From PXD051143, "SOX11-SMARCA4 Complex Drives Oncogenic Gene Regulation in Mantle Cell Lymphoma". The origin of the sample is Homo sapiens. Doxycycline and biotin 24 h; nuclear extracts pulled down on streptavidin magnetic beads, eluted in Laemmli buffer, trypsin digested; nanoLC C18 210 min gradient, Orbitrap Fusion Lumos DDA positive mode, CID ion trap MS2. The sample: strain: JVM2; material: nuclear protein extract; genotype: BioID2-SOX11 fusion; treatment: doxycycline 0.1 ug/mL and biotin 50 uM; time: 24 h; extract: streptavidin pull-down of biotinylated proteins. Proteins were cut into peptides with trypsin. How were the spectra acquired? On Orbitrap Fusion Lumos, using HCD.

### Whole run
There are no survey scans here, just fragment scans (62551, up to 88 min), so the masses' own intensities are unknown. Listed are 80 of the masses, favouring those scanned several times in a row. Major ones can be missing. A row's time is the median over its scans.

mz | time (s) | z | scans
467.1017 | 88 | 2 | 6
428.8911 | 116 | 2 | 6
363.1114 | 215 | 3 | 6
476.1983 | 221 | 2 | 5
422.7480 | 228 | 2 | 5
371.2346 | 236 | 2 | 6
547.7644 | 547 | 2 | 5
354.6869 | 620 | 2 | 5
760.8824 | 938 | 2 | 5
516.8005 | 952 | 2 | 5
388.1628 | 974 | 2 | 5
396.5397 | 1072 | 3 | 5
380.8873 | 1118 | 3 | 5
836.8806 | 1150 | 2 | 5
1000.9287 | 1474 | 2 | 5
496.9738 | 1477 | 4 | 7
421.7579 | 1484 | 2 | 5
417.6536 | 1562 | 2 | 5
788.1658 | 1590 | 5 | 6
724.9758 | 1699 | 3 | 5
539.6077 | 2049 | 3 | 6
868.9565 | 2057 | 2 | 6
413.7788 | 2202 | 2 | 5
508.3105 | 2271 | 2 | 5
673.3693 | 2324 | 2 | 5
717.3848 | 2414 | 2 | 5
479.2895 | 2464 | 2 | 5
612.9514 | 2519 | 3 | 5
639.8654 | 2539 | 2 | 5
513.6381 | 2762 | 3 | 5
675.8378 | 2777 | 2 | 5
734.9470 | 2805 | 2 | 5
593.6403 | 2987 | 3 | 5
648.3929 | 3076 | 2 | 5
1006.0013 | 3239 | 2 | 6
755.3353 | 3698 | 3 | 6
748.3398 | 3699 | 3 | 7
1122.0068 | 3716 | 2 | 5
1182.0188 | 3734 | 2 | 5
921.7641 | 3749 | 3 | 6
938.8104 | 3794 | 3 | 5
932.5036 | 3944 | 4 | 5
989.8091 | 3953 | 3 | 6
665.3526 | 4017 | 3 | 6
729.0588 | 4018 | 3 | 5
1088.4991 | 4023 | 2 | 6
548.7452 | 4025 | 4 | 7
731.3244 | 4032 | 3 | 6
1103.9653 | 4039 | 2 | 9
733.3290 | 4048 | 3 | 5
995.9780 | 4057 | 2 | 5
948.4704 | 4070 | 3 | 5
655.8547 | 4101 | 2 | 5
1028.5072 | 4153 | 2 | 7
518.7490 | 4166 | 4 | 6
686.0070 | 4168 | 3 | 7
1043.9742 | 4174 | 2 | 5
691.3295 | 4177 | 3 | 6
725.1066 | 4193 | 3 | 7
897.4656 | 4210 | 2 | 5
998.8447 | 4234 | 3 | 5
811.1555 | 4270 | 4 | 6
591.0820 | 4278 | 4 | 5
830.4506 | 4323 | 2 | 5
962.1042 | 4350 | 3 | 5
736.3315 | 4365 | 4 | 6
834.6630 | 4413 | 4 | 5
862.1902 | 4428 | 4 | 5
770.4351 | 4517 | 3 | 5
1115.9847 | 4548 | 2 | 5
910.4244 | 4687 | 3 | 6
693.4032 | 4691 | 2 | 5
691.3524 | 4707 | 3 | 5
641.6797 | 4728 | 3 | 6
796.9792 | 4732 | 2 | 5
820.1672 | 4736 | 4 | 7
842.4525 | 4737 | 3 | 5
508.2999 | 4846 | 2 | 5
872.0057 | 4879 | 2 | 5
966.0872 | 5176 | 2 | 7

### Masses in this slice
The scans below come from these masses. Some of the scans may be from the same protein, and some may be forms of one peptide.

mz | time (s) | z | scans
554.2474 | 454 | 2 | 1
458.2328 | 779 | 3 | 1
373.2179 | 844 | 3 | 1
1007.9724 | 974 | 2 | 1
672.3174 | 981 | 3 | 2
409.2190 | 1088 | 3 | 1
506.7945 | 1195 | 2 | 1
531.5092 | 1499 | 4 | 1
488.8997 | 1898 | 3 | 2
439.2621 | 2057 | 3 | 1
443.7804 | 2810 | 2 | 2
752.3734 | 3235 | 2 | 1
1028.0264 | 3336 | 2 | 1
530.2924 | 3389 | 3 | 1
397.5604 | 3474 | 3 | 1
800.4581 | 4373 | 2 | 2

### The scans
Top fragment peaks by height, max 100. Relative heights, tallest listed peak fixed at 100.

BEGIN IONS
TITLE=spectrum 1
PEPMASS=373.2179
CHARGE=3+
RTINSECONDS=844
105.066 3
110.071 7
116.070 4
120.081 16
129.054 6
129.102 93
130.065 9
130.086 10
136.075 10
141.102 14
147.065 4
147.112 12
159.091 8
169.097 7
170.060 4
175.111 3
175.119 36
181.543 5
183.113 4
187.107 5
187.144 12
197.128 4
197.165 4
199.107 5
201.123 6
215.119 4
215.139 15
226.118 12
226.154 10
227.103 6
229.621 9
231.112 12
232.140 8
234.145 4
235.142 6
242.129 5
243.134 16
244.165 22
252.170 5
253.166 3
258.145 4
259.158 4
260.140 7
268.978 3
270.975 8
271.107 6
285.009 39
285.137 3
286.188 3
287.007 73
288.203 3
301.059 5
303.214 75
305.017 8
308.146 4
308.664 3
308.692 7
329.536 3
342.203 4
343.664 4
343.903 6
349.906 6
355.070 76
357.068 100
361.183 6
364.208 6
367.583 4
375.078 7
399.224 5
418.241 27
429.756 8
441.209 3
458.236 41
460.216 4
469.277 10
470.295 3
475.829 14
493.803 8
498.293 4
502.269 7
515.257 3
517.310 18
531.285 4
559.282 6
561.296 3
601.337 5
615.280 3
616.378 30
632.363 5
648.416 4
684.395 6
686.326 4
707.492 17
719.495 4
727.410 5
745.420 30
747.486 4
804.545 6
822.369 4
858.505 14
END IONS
Peak labels: y1 +R 175.119 | y2 +K 303.214 | y3 +D 418.241 | y4 +V 517.310 | y4^2+ 259.158 | y5 +V 616.378 | y5^2+ 308.692 | y6 +E 745.420 | y7 +L 858.505 | y7^2+ 429.756 | y8^2+ +K 493.803 | y8^3+ 329.536 | b2 +MK 260.140 | b4 +LE 502.269 | b5 +V 601.337 | y2-NH3 286.188 | y6-H2O 727.410 | y6-H2O^2+ 364.208 | b2-H2O 242.129 | internal LEV 342.203 | internal KLEV 470.295
Possible peptides:
  MKLEVVDKR | confident
Source protein: Lethal(3)malignant brain tumor-like protein 3 (L3MBTL3, Q96JM7) (or a close relative)

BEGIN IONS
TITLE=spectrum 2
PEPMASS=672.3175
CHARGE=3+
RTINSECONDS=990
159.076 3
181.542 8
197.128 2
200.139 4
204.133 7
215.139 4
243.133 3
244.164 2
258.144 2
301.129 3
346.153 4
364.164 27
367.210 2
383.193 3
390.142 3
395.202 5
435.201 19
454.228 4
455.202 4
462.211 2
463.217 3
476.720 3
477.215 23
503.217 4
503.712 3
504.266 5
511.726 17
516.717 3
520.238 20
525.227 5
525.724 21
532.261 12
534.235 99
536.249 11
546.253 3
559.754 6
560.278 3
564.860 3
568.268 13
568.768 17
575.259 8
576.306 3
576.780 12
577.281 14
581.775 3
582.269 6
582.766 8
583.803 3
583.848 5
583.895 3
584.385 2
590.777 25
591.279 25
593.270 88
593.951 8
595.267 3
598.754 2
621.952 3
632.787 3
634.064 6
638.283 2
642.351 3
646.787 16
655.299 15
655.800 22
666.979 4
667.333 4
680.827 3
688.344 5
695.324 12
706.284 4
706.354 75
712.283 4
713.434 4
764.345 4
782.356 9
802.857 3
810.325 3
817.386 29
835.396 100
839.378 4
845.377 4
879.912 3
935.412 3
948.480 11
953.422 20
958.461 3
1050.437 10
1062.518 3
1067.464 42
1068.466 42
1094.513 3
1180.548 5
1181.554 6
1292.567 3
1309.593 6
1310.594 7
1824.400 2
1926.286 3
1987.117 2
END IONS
Peak labels: y2 +GK 204.133 | y3 +C(+57.02) 364.164 | y4 +A 435.201 | y5 +T 536.249 | y6 +G 593.270 | y7 +L 706.354 | y8 +E 835.396 | y9 +I 948.480 | y10 +N 1062.518 | b2 +TG 159.076 | b3 +V 258.144 | b4 +H 395.202 | b5 +H 532.261 | b6 +Y 695.324 | b7 +S 782.356 | b8 +G 839.378 | b9 +N 953.422 | b9^2+ 477.215 | b10 +N 1067.464 | b10^2+ 534.235 | b11 +I 1180.548 | b11^2+ 590.777 | b12 +E 1309.593 | b12^2+ 655.299 | y3-H2O 346.153 | y6-H2O 575.259 | y7-H2O 688.344 | y8-H2O 817.386 | b7-H2O 764.345 | b9-H2O 935.412 | b10-NH3 1050.437 | b10-H2O^2+ 525.227 | b10-NH3^2+ 525.724 | b11-H2O^2+ 581.775 | b11-NH3^2+ 582.269 | b12-NH3 1292.567 | b12-NH3^2+ 646.787 | a4 367.210 | a5 504.266 | a6 667.333 | internal IE-CO 215.139 | internal IE 243.133 | internal HY 301.129 | internal GTAC(+57.02) 390.142 | b11-NH3^2+ isotope 582.766 | b11^2+ isotope 591.279 | b12^2+ isotope 655.800 | b10 isotope 1068.466 | b11 isotope 1181.554 | b12 isotope 1310.594
Possible peptides:
  TGVHHYSGNNIELGTAC(+57.02)GK | confident
Source protein: Large ribosomal subunit protein eL30 (RPL30, P62888)

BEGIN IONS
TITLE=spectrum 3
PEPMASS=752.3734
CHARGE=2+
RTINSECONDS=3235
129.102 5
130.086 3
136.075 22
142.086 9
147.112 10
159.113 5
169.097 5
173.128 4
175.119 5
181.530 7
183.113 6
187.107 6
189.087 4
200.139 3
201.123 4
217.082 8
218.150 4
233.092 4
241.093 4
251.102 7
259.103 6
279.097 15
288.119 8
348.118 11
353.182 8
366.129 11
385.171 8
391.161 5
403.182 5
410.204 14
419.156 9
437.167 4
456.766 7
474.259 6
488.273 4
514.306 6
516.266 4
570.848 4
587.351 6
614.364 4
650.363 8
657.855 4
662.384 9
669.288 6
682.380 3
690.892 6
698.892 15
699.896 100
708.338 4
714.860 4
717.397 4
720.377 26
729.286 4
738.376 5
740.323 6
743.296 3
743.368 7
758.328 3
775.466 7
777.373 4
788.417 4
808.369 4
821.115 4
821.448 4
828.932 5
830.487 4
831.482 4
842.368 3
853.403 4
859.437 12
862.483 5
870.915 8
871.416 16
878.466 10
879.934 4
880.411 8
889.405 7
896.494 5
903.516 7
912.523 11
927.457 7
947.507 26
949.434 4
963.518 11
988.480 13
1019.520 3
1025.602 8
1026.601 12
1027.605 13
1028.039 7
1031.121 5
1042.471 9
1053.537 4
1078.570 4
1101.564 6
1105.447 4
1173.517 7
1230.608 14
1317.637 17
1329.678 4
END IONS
Peak labels: y1 +K 147.112 | y2 +A 218.150 | y7 859.437 | y8 +E 988.480 | y9 +I 1101.564 | y10 +E 1230.608 | y11 +S 1317.637 | b3 +K(+58.01)SE 403.182 | b4 +I 516.266 | b6 +EY 808.369 | b8 +YA 1042.471 | b9 +M 1173.517 | y1-H2O 129.102 | y1-NH3 130.086 | y2-H2O 200.139 | y2-NH3 201.123 | b3-H2O 385.171 | a1 159.113 | a4 488.273 | p-H2O^2+ 743.368 | Y immonium 136.075
Possible peptides:
  K(+58.01)SEIEYYAMLAK | likely
Source protein: Large ribosomal subunit protein eL30 (RPL30, P62888), if the peptide is right

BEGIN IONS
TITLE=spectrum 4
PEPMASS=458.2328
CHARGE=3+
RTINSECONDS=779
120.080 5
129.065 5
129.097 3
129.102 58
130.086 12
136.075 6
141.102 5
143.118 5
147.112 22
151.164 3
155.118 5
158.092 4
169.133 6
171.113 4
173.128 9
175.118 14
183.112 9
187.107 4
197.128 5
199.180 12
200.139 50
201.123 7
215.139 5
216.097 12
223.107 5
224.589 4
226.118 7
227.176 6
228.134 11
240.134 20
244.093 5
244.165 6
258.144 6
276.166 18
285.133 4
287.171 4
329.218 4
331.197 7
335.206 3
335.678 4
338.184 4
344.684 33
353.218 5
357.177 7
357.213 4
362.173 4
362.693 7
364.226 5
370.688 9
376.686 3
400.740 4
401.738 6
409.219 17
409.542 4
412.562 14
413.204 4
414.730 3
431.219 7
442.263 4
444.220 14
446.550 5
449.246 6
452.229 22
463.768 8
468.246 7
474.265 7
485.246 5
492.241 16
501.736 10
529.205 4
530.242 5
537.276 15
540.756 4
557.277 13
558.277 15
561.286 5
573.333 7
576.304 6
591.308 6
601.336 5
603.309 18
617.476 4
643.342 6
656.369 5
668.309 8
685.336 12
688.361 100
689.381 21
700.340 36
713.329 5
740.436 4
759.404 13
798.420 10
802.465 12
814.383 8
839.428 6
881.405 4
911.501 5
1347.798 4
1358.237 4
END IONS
Peak labels: y1 +K 147.112 | y4 +AQQ 474.265 | y5 +E 603.309 | y6^2+ +H 370.688 | y7^2+ +F 444.220 | y8^2+ +D 501.736 | y9^2+ +L 558.277 | b2 +EK 258.144 | y1-H2O 129.102 | y1-NH3 130.086 | y6-NH3^2+ 362.173 | b2-H2O 240.134 | b3-H2O 353.218 | b4-H2O 468.246 | b6-H2O^2+ 376.686 | b7-H2O 881.405 | b9-H2O^2+ 540.756 | p-H2O^3+ 452.229 | F immonium 120.080
Possible peptides:
  EKLDFHEAQQK | confident
Source protein: Zinc finger protein 638 (ZNF638, Q14966)

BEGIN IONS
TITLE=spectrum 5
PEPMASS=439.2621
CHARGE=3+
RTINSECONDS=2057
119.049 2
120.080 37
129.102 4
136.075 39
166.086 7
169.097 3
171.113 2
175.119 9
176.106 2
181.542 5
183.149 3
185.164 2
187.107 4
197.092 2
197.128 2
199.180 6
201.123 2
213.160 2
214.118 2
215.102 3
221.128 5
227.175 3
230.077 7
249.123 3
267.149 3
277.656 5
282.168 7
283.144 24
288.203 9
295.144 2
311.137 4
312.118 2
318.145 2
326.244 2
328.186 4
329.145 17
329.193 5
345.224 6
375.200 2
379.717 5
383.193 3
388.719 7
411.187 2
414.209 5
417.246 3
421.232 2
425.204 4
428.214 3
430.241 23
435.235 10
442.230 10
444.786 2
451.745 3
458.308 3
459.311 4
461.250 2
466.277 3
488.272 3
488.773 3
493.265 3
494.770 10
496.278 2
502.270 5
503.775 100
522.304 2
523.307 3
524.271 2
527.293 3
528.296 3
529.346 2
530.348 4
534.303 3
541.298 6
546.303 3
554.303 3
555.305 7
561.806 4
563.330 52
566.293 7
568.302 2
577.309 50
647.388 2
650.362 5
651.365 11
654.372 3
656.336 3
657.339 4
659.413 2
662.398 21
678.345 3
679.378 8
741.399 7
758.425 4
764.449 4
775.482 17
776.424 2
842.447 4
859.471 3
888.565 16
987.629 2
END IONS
Peak labels: y3 +YRK 466.277 | y4 +P 563.330 | y4^2+ 282.168 | y5 +V 662.398 | y6 +I 775.482 | y7 +L 888.565 | y7^2+ 444.786 | y8 +V 987.629 | b2 +VN 214.118 | b3 +D 329.145 | b4 +V 428.214 | b5 +L 541.298 | y1-H2O 129.102 | y4-NH3 546.303 | b2-NH3 197.092 | b3-H2O 311.137 | b3-NH3 312.118 | b4-NH3 411.187 | b5-NH3 524.271 | internal VLI 326.244 | internal DVL 328.186 | internal NDVL 442.230 | Y immonium 136.075
Possible peptides:
  VNDVLIVPYRK | confident
Source protein: Zinc finger protein 638 (ZNF638, Q14966)
Another precursor seems to contribute: RQELEQALGIR, 3+, precursor 438.25. Ions: y1 175.119 | y2 288.203 | y3 345.224 | b3 414.209 | y4 458.308 | b4 527.293 | y5 529.346 | b5 656.336

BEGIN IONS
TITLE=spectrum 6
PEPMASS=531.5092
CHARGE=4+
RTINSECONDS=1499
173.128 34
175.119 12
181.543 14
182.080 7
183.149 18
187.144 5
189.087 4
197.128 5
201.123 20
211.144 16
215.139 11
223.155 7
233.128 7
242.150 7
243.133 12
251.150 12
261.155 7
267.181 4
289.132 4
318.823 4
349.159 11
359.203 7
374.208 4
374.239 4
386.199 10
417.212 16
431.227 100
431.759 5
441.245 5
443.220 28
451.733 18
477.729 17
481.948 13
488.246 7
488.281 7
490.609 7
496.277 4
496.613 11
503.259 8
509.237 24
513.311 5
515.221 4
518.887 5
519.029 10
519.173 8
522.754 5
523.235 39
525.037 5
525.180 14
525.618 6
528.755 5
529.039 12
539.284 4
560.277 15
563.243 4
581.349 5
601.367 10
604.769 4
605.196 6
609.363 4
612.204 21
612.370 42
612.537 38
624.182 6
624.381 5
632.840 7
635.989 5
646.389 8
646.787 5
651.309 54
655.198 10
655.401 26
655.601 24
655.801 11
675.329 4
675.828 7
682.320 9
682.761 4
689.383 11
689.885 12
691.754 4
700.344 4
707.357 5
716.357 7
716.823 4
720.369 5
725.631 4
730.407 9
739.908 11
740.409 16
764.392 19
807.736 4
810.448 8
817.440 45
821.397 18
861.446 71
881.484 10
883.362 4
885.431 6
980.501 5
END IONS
Peak labels: y2 +NK 261.155 | y3 +L 374.239 | y4 +N 488.281 | y5 +I 601.367 | y6 +E 730.407 | y7 +S 817.440 | y8 +Y 980.501 | y9^2+ +P 539.284 | b2 +HL 251.150 | b8^2+ 386.199 | b9 +N 885.431 | b9^2+ 443.220 | b10^2+ +C(+57.02) 523.235 | b10^3+ 349.159 | b11-NH3^2+ 563.243 | a2 223.155
Possible peptides:
  HLGPHSAANC(+57.02)PYSEINLNK selected as M+1 | confident
Source protein: Lethal(3)malignant brain tumor-like protein 3 (L3MBTL3, Q96JM7)

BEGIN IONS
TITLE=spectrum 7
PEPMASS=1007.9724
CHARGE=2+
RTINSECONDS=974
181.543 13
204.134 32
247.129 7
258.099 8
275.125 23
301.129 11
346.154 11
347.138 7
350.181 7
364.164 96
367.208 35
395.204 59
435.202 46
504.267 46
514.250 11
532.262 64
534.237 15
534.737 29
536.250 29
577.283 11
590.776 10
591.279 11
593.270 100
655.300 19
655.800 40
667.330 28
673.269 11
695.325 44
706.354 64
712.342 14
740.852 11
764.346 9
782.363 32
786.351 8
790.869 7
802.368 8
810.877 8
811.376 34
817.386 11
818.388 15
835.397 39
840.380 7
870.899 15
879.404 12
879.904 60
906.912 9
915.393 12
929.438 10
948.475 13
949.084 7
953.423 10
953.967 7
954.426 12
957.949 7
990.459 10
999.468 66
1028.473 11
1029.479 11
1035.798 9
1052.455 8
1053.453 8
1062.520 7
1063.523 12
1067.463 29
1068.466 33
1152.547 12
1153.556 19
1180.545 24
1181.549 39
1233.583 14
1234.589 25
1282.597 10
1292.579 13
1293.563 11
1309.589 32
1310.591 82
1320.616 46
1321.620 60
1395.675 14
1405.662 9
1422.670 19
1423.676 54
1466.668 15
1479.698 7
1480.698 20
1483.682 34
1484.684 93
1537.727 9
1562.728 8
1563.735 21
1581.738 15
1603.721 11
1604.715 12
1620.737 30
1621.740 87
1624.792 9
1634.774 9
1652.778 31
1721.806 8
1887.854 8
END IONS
Same neutral mass as scan 2, in a different charge state and at about the same time. The peaks in common include scan 2's y3, y4, y5, y6, y7, y8, y9 and y10.
Peak labels: y2 +GK 204.134 | y3 +C(+57.02) 364.164 | y4 +A 435.202 | y5 +T 536.250 | y6 +G 593.270 | y7 +L 706.354 | y8 +E 835.397 | y9 +I 948.475 | y10 +N 1062.520 | y12 +GN 1233.583 | y13 +S 1320.616 | y14 +Y 1483.682 | y15 +H 1620.737 | y15^2+ 810.877 | y16^2+ +H 879.404 | b4 395.204 | b5 +H 532.262 | b6 +Y 695.325 | b7 +S 782.363 | b9 +GN 953.423 | b10 +N 1067.463 | b10^2+ 534.237 | b11 +I 1180.545 | b11^2+ 590.776 | b12 +E 1309.589 | b12^2+ 655.300 | b13 +L 1422.670 | b14 +G 1479.698 | b15^2+ +T 790.869 | y3-H2O 346.154 | y3-NH3 347.138 | y8-H2O 817.386 | y14-NH3 1466.668 | y15-NH3 1603.721 | y15-NH3^2+ 802.368 | y16-NH3^2+ 870.899 | b5-H2O 514.250 | b7-H2O 764.346 | b15-H2O 1562.728 | a4 367.208 | a5 504.267 | a6 667.330 | a11 1152.547 | p-NH3^2+ 999.468 | internal HH-CO 247.129 | internal HH 275.125 | internal HY 301.129 | b11^2+ isotope 591.279 | b9 isotope 954.426 | b10 isotope 1068.466 | y13 isotope 1321.620 | y15-NH3 isotope 1604.715
Possible peptides:
  TGVHHYSGNNIELGTAC(+57.02)GK | confident
Source protein: Large ribosomal subunit protein eL30 (RPL30, P62888)

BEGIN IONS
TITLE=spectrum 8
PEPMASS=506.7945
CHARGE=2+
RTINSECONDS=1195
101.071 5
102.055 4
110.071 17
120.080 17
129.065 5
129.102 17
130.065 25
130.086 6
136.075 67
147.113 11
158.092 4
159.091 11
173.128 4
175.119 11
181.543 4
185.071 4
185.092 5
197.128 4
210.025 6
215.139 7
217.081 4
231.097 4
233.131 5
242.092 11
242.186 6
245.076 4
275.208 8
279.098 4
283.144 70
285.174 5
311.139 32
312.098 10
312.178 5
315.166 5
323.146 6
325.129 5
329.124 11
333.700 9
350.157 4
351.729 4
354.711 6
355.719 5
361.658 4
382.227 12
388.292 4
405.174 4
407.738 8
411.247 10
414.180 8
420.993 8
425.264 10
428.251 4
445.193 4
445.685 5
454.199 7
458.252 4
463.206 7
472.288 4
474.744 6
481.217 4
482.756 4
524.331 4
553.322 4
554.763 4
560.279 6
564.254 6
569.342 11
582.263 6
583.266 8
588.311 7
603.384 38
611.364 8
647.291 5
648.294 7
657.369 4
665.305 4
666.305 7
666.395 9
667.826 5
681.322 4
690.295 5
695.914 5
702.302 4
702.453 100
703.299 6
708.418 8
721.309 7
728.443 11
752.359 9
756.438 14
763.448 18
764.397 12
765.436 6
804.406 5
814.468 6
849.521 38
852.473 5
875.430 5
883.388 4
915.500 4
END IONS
Peak labels: y1 +K 147.113 | y2 +K 275.208 | y3 +L 388.292 | y5 +SQ 603.384 | y6 +V 702.453 | y6^2+ 351.729 | y7 +F 849.521 | y7^2+ 425.264 | b2 +YF 311.139 | y1-H2O 129.102 | y1-NH3 130.086 | a2 283.144 | internal LK 242.186 | internal VSQ 315.166 | internal VSQL 428.251 | Q immonium 101.071 | F immonium 120.080 | Y immonium 136.075
Possible peptides:
  YFVSQLKK | confident
Source protein: Large ribosomal subunit protein eL20 (RPL18A, Q02543)

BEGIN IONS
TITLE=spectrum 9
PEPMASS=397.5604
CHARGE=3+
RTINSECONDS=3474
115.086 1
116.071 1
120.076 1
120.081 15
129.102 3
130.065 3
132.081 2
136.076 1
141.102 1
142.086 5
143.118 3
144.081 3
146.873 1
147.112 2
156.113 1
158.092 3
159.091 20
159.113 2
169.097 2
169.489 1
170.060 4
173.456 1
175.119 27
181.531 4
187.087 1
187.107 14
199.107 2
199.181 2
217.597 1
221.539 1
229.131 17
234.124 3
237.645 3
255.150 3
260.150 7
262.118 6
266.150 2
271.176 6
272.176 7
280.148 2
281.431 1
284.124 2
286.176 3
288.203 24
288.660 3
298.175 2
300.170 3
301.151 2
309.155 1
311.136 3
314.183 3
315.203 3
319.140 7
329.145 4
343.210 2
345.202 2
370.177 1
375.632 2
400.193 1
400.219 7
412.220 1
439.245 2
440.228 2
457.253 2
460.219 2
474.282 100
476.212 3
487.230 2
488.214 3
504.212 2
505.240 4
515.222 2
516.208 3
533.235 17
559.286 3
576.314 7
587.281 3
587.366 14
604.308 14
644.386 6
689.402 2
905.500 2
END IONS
Peak labels: y1 +R 175.119 | y2 +L 288.203 | y3 +W 474.282 | y3^2+ 237.645 | y4 +I 587.366 | y5 +G 644.386 | y7 +NF 905.500 | b2 +VK(+58.01) 286.176 | b3 +N 400.219 | b5 +FG 604.308 | y1-NH3 158.092 | y2-NH3 271.176 | y3-NH3 457.253 | y3-NH3^2+ 229.131 | y5-NH3^2+ 314.183 | b5-NH3 587.281 | a5 576.314 | internal NF-CO 234.124 | internal NF 262.118 | internal IW-CO 272.176 | internal IW 300.170 | internal K(+58.01)N 301.151 | internal NFG 319.140 | internal K(+58.01)NFG 505.240 | F immonium 120.081 | W immonium 159.091
Possible peptides:
  VK(+58.01)NFGIWLR | likely
Source protein: Large ribosomal subunit protein eL20 (RPL18A, Q02543), if the peptide is right

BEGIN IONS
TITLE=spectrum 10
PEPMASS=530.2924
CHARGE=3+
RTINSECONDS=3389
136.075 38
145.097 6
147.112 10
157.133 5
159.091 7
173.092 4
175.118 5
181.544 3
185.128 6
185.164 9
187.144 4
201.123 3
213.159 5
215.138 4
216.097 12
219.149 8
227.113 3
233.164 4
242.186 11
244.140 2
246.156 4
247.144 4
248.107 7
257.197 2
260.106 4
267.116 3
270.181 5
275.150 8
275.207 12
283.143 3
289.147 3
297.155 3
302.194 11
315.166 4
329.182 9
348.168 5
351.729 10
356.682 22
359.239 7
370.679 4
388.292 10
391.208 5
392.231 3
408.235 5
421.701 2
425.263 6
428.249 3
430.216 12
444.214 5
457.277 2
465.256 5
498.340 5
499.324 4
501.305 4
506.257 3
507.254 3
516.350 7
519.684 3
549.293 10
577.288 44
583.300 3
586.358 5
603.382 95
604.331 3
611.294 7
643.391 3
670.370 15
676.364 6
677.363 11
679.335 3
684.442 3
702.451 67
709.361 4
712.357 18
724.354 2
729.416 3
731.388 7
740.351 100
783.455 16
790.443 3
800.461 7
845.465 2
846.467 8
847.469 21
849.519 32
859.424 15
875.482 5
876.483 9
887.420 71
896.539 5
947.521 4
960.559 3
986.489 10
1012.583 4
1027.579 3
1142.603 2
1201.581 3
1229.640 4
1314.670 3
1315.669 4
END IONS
Relative to scan 8, the neutral mass is about 576.28 Da heavier. Recurring here: scan 8's y1, y2, y3, y5, y6, y6^2+, y7 and y7^2+. Moved by the same mass: that scan's b2 to 887.420 (b6 here).
Peak labels: y1 +K 147.112 | y2 +K 275.207 | y3 +L 388.292 | y4 +Q 516.350 | y5 +S 603.382 | y5^2+ 302.194 | y6 +V 702.451 | y6^2+ 351.729 | y7 +F 849.519 | y7^2+ 425.263 | y8 +Y 1012.583 | b2 +SR 244.140 | b3 +F 391.208 | b4 +W 577.288 | b4^2+ 289.147 | b5 +Y 740.351 | b5^2+ 370.679 | b6 +F 887.420 | b6^2+ 444.214 | b7 +V 986.489 | b9 +SQ 1201.581 | b10 +L 1314.670 | y2-H2O 257.197 | y4-H2O 498.340 | y4-NH3 499.324 | y5-NH3 586.358 | y6-H2O 684.442 | b2-NH3 227.113 | a4 549.293 | a5 712.357 | a6 859.424 | internal SQ 216.097 | internal FV-CO 219.149 | internal LK 242.186 | internal FV 247.144 | internal VSQ-H2O 297.155 | internal VSQ 315.166 | internal SQL 329.182 | internal VSQL 428.249 | internal SQLK 457.277 | Y immonium 136.075 | W immonium 159.091 | b10 isotope 1315.669
Possible peptides:
  SRFWYFVSQLKK | confident
Source protein: Large ribosomal subunit protein eL20 (RPL18A, Q02543)

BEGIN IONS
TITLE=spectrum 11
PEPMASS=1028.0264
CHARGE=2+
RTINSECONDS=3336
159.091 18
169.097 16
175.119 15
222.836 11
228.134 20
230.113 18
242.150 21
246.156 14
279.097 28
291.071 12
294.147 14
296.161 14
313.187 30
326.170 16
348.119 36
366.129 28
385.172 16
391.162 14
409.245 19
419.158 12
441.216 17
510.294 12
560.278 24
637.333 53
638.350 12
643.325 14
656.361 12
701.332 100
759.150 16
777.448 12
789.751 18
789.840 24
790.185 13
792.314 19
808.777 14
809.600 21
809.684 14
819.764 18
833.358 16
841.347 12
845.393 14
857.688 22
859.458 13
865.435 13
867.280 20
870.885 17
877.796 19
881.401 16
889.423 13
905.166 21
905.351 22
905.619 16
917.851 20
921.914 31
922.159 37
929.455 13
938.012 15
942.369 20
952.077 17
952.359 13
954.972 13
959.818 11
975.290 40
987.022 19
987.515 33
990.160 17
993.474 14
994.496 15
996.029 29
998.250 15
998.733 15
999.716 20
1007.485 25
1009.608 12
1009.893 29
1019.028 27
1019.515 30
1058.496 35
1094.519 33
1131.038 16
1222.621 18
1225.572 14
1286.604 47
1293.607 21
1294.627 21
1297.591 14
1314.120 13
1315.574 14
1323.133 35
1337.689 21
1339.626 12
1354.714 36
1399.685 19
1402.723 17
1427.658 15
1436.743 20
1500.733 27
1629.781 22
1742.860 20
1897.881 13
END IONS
Peak labels: y2 +M(+15.99)K 294.147 | y3 +F 441.216 | y5 +PY 701.332 | y8 +NKD 1058.496 | y10 +DI 1286.604 | y11 +I 1399.685 | y12 +T 1500.733 | y13 +E 1629.781 | y14 +L 1742.860 | b2 +QL 242.150 | b3 +A 313.187 | b6 +LET 656.361 | b12 1354.714 | b16^2+ 954.972 | y5-CH4SO 637.333 | y8-CH4SO 994.496 | y12-CH4SO 1436.743 | b3-NH3 296.161 | b4-NH3 409.245 | b6-H2O 638.350 | b12-NH3 1337.689 | p-CH4SO^2+ 996.029 | p-H2O^2+ 1019.028 | p-NH3^2+ 1019.515
Possible peptides:
  QLALETIDINKDPYFM(+15.99)K | confident
Source protein: Splicing factor 3A subunit 2 (SF3A2, Q15428)

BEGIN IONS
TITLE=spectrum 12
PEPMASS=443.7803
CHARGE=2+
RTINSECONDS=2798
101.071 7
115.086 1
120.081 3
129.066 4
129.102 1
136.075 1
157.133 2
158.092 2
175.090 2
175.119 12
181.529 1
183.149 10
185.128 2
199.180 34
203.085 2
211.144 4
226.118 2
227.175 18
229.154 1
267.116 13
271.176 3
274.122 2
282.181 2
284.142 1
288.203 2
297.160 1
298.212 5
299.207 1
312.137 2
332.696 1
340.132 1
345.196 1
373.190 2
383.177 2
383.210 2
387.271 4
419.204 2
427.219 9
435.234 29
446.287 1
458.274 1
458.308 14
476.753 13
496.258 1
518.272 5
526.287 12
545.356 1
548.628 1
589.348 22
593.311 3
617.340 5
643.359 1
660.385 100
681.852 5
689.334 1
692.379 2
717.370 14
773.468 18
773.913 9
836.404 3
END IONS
Peak labels: y1 +R 175.119 | y2 +I 288.203 | y3 +V 387.271 | y4 +A 458.308 | y5 +M 589.348 | y6 +A 660.385 | y7 +L 773.468 | b2 +LL 227.175 | b3 +A 298.212 | y1-NH3 158.092 | y2-NH3 271.176 | y6-NH3 643.359 | a2 199.180 | internal LA-CO 157.133 | internal AM-CO 175.090 | internal LA 185.128 | internal AM 203.085 | internal AMA 274.122 | internal AMAV 373.190
Possible peptides:
  LLAMAVIR | confident
Source protein: THAP domain-containing protein 11 (THAP11, Q96EK4)

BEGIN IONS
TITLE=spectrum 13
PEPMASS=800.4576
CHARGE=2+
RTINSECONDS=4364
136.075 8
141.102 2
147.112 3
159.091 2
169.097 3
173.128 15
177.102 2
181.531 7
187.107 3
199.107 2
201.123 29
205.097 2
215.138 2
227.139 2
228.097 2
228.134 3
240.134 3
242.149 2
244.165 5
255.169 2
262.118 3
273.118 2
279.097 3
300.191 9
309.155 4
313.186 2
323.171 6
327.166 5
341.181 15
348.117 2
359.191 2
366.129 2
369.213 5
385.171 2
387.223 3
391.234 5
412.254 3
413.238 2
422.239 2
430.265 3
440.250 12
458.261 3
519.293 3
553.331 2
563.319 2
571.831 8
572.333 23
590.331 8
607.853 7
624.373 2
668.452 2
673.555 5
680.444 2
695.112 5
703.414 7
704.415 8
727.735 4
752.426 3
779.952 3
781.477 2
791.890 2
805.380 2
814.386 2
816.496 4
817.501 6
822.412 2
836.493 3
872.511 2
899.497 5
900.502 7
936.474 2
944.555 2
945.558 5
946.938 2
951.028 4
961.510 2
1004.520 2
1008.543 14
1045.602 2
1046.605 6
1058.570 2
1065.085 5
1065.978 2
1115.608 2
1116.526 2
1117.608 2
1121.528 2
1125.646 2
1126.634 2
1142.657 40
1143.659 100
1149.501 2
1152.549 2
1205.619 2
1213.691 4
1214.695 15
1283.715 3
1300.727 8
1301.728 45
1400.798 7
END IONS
Peak labels: y1 +K 147.112 | y2 +P 244.165 | y3 +F 391.234 | y4 +Q 519.293 | y5 +A 590.331 | y6 +L 703.414 | y7 +I 816.496 | y8 +Q 944.555 | y9 +T 1045.602 | y10 +P 1142.657 | y10^2+ 571.831 | y11 +A 1213.691 | y12 +S 1300.727 | b2 +SL 201.123 | b3 +V 300.191 | b4 +S 387.223 | b5 +A 458.261 | y2-NH3 227.139 | y10-NH3^2+ 563.319 | b4-H2O 369.213 | b5-H2O 440.250 | a2 173.128 | a5 430.265 | internal PTQ-H2O 309.155 | internal LAQ 313.186 | internal PTQ 327.166 | internal PTQIL 553.331 | internal PTQILA 624.373
Possible peptides:
  SLVSAPTQILAQFPK | confident
Source protein: BRCA2-interacting transcriptional repressor EMSY (EMSY, Q7Z589)

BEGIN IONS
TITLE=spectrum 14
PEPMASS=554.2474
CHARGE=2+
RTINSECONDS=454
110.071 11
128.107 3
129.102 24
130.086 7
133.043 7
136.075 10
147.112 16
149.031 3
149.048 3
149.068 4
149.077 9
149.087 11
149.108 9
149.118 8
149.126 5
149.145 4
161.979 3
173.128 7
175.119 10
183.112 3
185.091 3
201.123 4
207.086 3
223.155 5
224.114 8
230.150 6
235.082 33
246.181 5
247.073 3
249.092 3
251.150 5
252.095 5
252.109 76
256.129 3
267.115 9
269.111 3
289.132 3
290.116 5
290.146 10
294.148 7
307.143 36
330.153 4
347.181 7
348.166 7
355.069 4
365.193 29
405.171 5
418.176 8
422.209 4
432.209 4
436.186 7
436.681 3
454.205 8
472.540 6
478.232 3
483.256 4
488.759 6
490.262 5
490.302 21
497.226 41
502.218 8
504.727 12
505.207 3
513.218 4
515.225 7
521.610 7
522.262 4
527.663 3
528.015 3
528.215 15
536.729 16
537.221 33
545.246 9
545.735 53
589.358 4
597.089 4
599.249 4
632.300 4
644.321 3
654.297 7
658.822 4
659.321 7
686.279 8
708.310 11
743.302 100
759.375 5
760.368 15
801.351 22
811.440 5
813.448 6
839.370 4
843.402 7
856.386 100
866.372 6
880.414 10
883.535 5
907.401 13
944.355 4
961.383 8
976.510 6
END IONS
Peak labels: y1 +K 147.112 | y2 +C(+57.02) 307.143 | y3 +E 436.186 | y4 +Y 599.249 | y5 +S 686.279 | y6 +G 743.302 | y7 +L 856.386 | y8^2+ +H 497.226 | b2 +NH 252.109 | b3 +L 365.193 | b7 801.351 | b8 +C(+57.02) 961.383 | y1-H2O 129.102 | y1-NH3 130.086 | y2-H2O 289.132 | y2-NH3 290.116 | y3-H2O 418.176 | b2-NH3 235.082 | b3-H2O 347.181 | b3-NH3 348.166 | b6-H2O 654.297 | b8-NH3 944.355 | a2 224.114 | p-H2O^2+ 545.246 | p-NH3^2+ 545.735 | internal HL-CO 223.155 | internal HL 251.150 | H immonium 110.071 | C(cam) immonium 133.043 | Y immonium 136.075
Possible peptides:
  NHLGSYEC(+57.02)K | confident
Source protein: Splicing factor 3A subunit 2 (SF3A2, Q15428)

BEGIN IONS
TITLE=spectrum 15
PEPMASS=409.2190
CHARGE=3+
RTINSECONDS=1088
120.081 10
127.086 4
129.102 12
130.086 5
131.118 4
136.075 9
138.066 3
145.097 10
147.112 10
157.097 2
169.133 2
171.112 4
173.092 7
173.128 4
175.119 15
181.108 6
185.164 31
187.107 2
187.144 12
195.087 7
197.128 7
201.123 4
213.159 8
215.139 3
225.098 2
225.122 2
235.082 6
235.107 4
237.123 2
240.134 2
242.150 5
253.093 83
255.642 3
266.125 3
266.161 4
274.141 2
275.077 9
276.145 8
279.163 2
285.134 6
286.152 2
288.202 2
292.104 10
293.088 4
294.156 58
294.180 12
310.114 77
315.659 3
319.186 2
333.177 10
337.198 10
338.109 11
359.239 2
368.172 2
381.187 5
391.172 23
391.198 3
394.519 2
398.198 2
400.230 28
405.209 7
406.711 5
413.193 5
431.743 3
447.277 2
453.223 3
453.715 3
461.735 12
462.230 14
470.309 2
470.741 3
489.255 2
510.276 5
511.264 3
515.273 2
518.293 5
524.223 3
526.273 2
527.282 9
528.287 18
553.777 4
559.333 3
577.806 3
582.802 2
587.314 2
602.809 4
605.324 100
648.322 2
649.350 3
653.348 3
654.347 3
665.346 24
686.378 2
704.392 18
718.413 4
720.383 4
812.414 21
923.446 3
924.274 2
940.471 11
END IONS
Peak labels: y1 +R 175.119 | y3 +PQ 400.230 | y4 +Q 528.287 | y5 +H 665.346 | y5^2+ 333.177 | y6 +F 812.414 | y6^2+ 406.711 | y7 +Q 940.471 | y7^2+ 470.741 | y8^2+ +I 527.282 | y9^2+ +T 577.806 | b2 +AT 173.092 | b9^2+ 526.273 | y2-NH3 286.152 | y4-H2O 510.276 | y4-NH3 511.264 | y5-NH3 648.322 | y6-NH3^2+ 398.198 | y7-NH3 923.446 | y7-NH3^2+ 462.230 | a2 145.097 | internal QFH 413.193 | F immonium 120.081
Possible peptides:
  ATIQFHQPQR | confident
Source protein: Ribosomal oxygenase 2 (RIOX2, Q8IUF8)

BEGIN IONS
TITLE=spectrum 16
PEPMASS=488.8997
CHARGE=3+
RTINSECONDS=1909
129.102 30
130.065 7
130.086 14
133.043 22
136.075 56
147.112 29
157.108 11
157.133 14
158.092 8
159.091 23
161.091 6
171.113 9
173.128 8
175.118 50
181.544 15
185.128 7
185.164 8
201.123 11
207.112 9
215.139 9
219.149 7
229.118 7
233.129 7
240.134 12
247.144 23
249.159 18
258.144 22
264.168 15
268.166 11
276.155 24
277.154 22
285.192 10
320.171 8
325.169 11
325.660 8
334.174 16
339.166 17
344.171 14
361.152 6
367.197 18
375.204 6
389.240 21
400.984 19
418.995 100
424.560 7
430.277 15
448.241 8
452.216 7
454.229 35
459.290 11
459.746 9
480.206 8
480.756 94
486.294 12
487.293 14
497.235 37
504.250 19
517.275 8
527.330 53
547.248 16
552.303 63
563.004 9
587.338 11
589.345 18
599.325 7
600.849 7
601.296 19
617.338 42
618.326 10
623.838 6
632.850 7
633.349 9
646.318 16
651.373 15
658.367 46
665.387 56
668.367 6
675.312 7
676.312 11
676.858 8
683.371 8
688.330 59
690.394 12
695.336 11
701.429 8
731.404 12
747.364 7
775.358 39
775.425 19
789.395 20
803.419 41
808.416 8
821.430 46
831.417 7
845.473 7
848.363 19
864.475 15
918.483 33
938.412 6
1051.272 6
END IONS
Peak labels: y1 +K 147.112 | y3 +GY 367.197 | y4 +S 454.229 | y5 +F 601.296 | y6 +S 688.330 | y7 +C(+57.02) 848.363 | b3 +M(+15.99)KV 375.204 | b4 +E 504.250 | b5 +L 617.338 | y1-H2O 129.102 | y1-NH3 130.086 | b5-H2O 599.325 | b8-H2O^2+ 497.235 | C(cam) immonium 133.043 | Y immonium 136.075
Possible peptides:
  M(+15.99)KVELC(+57.02)SFSGYK | confident
Source protein: Large ribosomal subunit protein eL24 (RPL24, P83731)

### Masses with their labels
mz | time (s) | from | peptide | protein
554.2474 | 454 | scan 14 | NHLGSYEC(+57.02)K | SF3A2
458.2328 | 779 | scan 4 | EKLDFHEAQQK | ZNF638
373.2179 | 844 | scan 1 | MKLEVVDKR | L3MBTL3 (or a close relative)
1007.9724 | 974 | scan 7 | TGVHHYSGNNIELGTAC(+57.02)GK | RPL30
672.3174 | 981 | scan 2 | TGVHHYSGNNIELGTAC(+57.02)GK | RPL30
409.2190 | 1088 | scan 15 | ATIQFHQPQR | RIOX2
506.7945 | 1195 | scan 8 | YFVSQLKK | RPL18A
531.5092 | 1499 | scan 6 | HLGPHSAANC(+57.02)PYSEINLNK selected as M+1 | L3MBTL3
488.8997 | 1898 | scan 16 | M(+15.99)KVELC(+57.02)SFSGYK | RPL24
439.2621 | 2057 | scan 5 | VNDVLIVPYRK | ZNF638
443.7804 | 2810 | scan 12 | LLAMAVIR | THAP11
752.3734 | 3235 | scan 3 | K(+58.01)SEIEYYAMLAK (uncertain) | RPL30, if the peptide is right
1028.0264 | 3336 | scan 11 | QLALETIDINKDPYFM(+15.99)K | SF3A2
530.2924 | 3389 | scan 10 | SRFWYFVSQLKK | RPL18A
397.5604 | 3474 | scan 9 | VK(+58.01)NFGIWLR (uncertain) | RPL18A, if the peptide is right
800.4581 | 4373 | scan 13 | SLVSAPTQILAQFPK | EMSY

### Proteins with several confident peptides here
- Scans 1 and 6: 2 peptides of Lethal(3)malignant brain tumor-like protein 3 (L3MBTL3, Q96JM7). These scans cover residues 479-487 and 574-592 of its 780 residues. 1 of the peptides could also come from a close relative.
- Scans 4 and 5: 2 peptides of Zinc finger protein 638 (ZNF638, Q14966). These scans cover residues 85-95 and 703-713 of its 1978 residues.
- Scans 8 and 10: 2 peptides of Large ribosomal subunit protein eL20 (RPL18A, Q02543). These scans cover residues 42-53 of its 176 residues. Scan 9 may belong here too.
- Scans 11 and 14: 2 peptides of Splicing factor 3A subunit 2 (SF3A2, Q15428). These scans cover residues 32-57 of its 464 residues.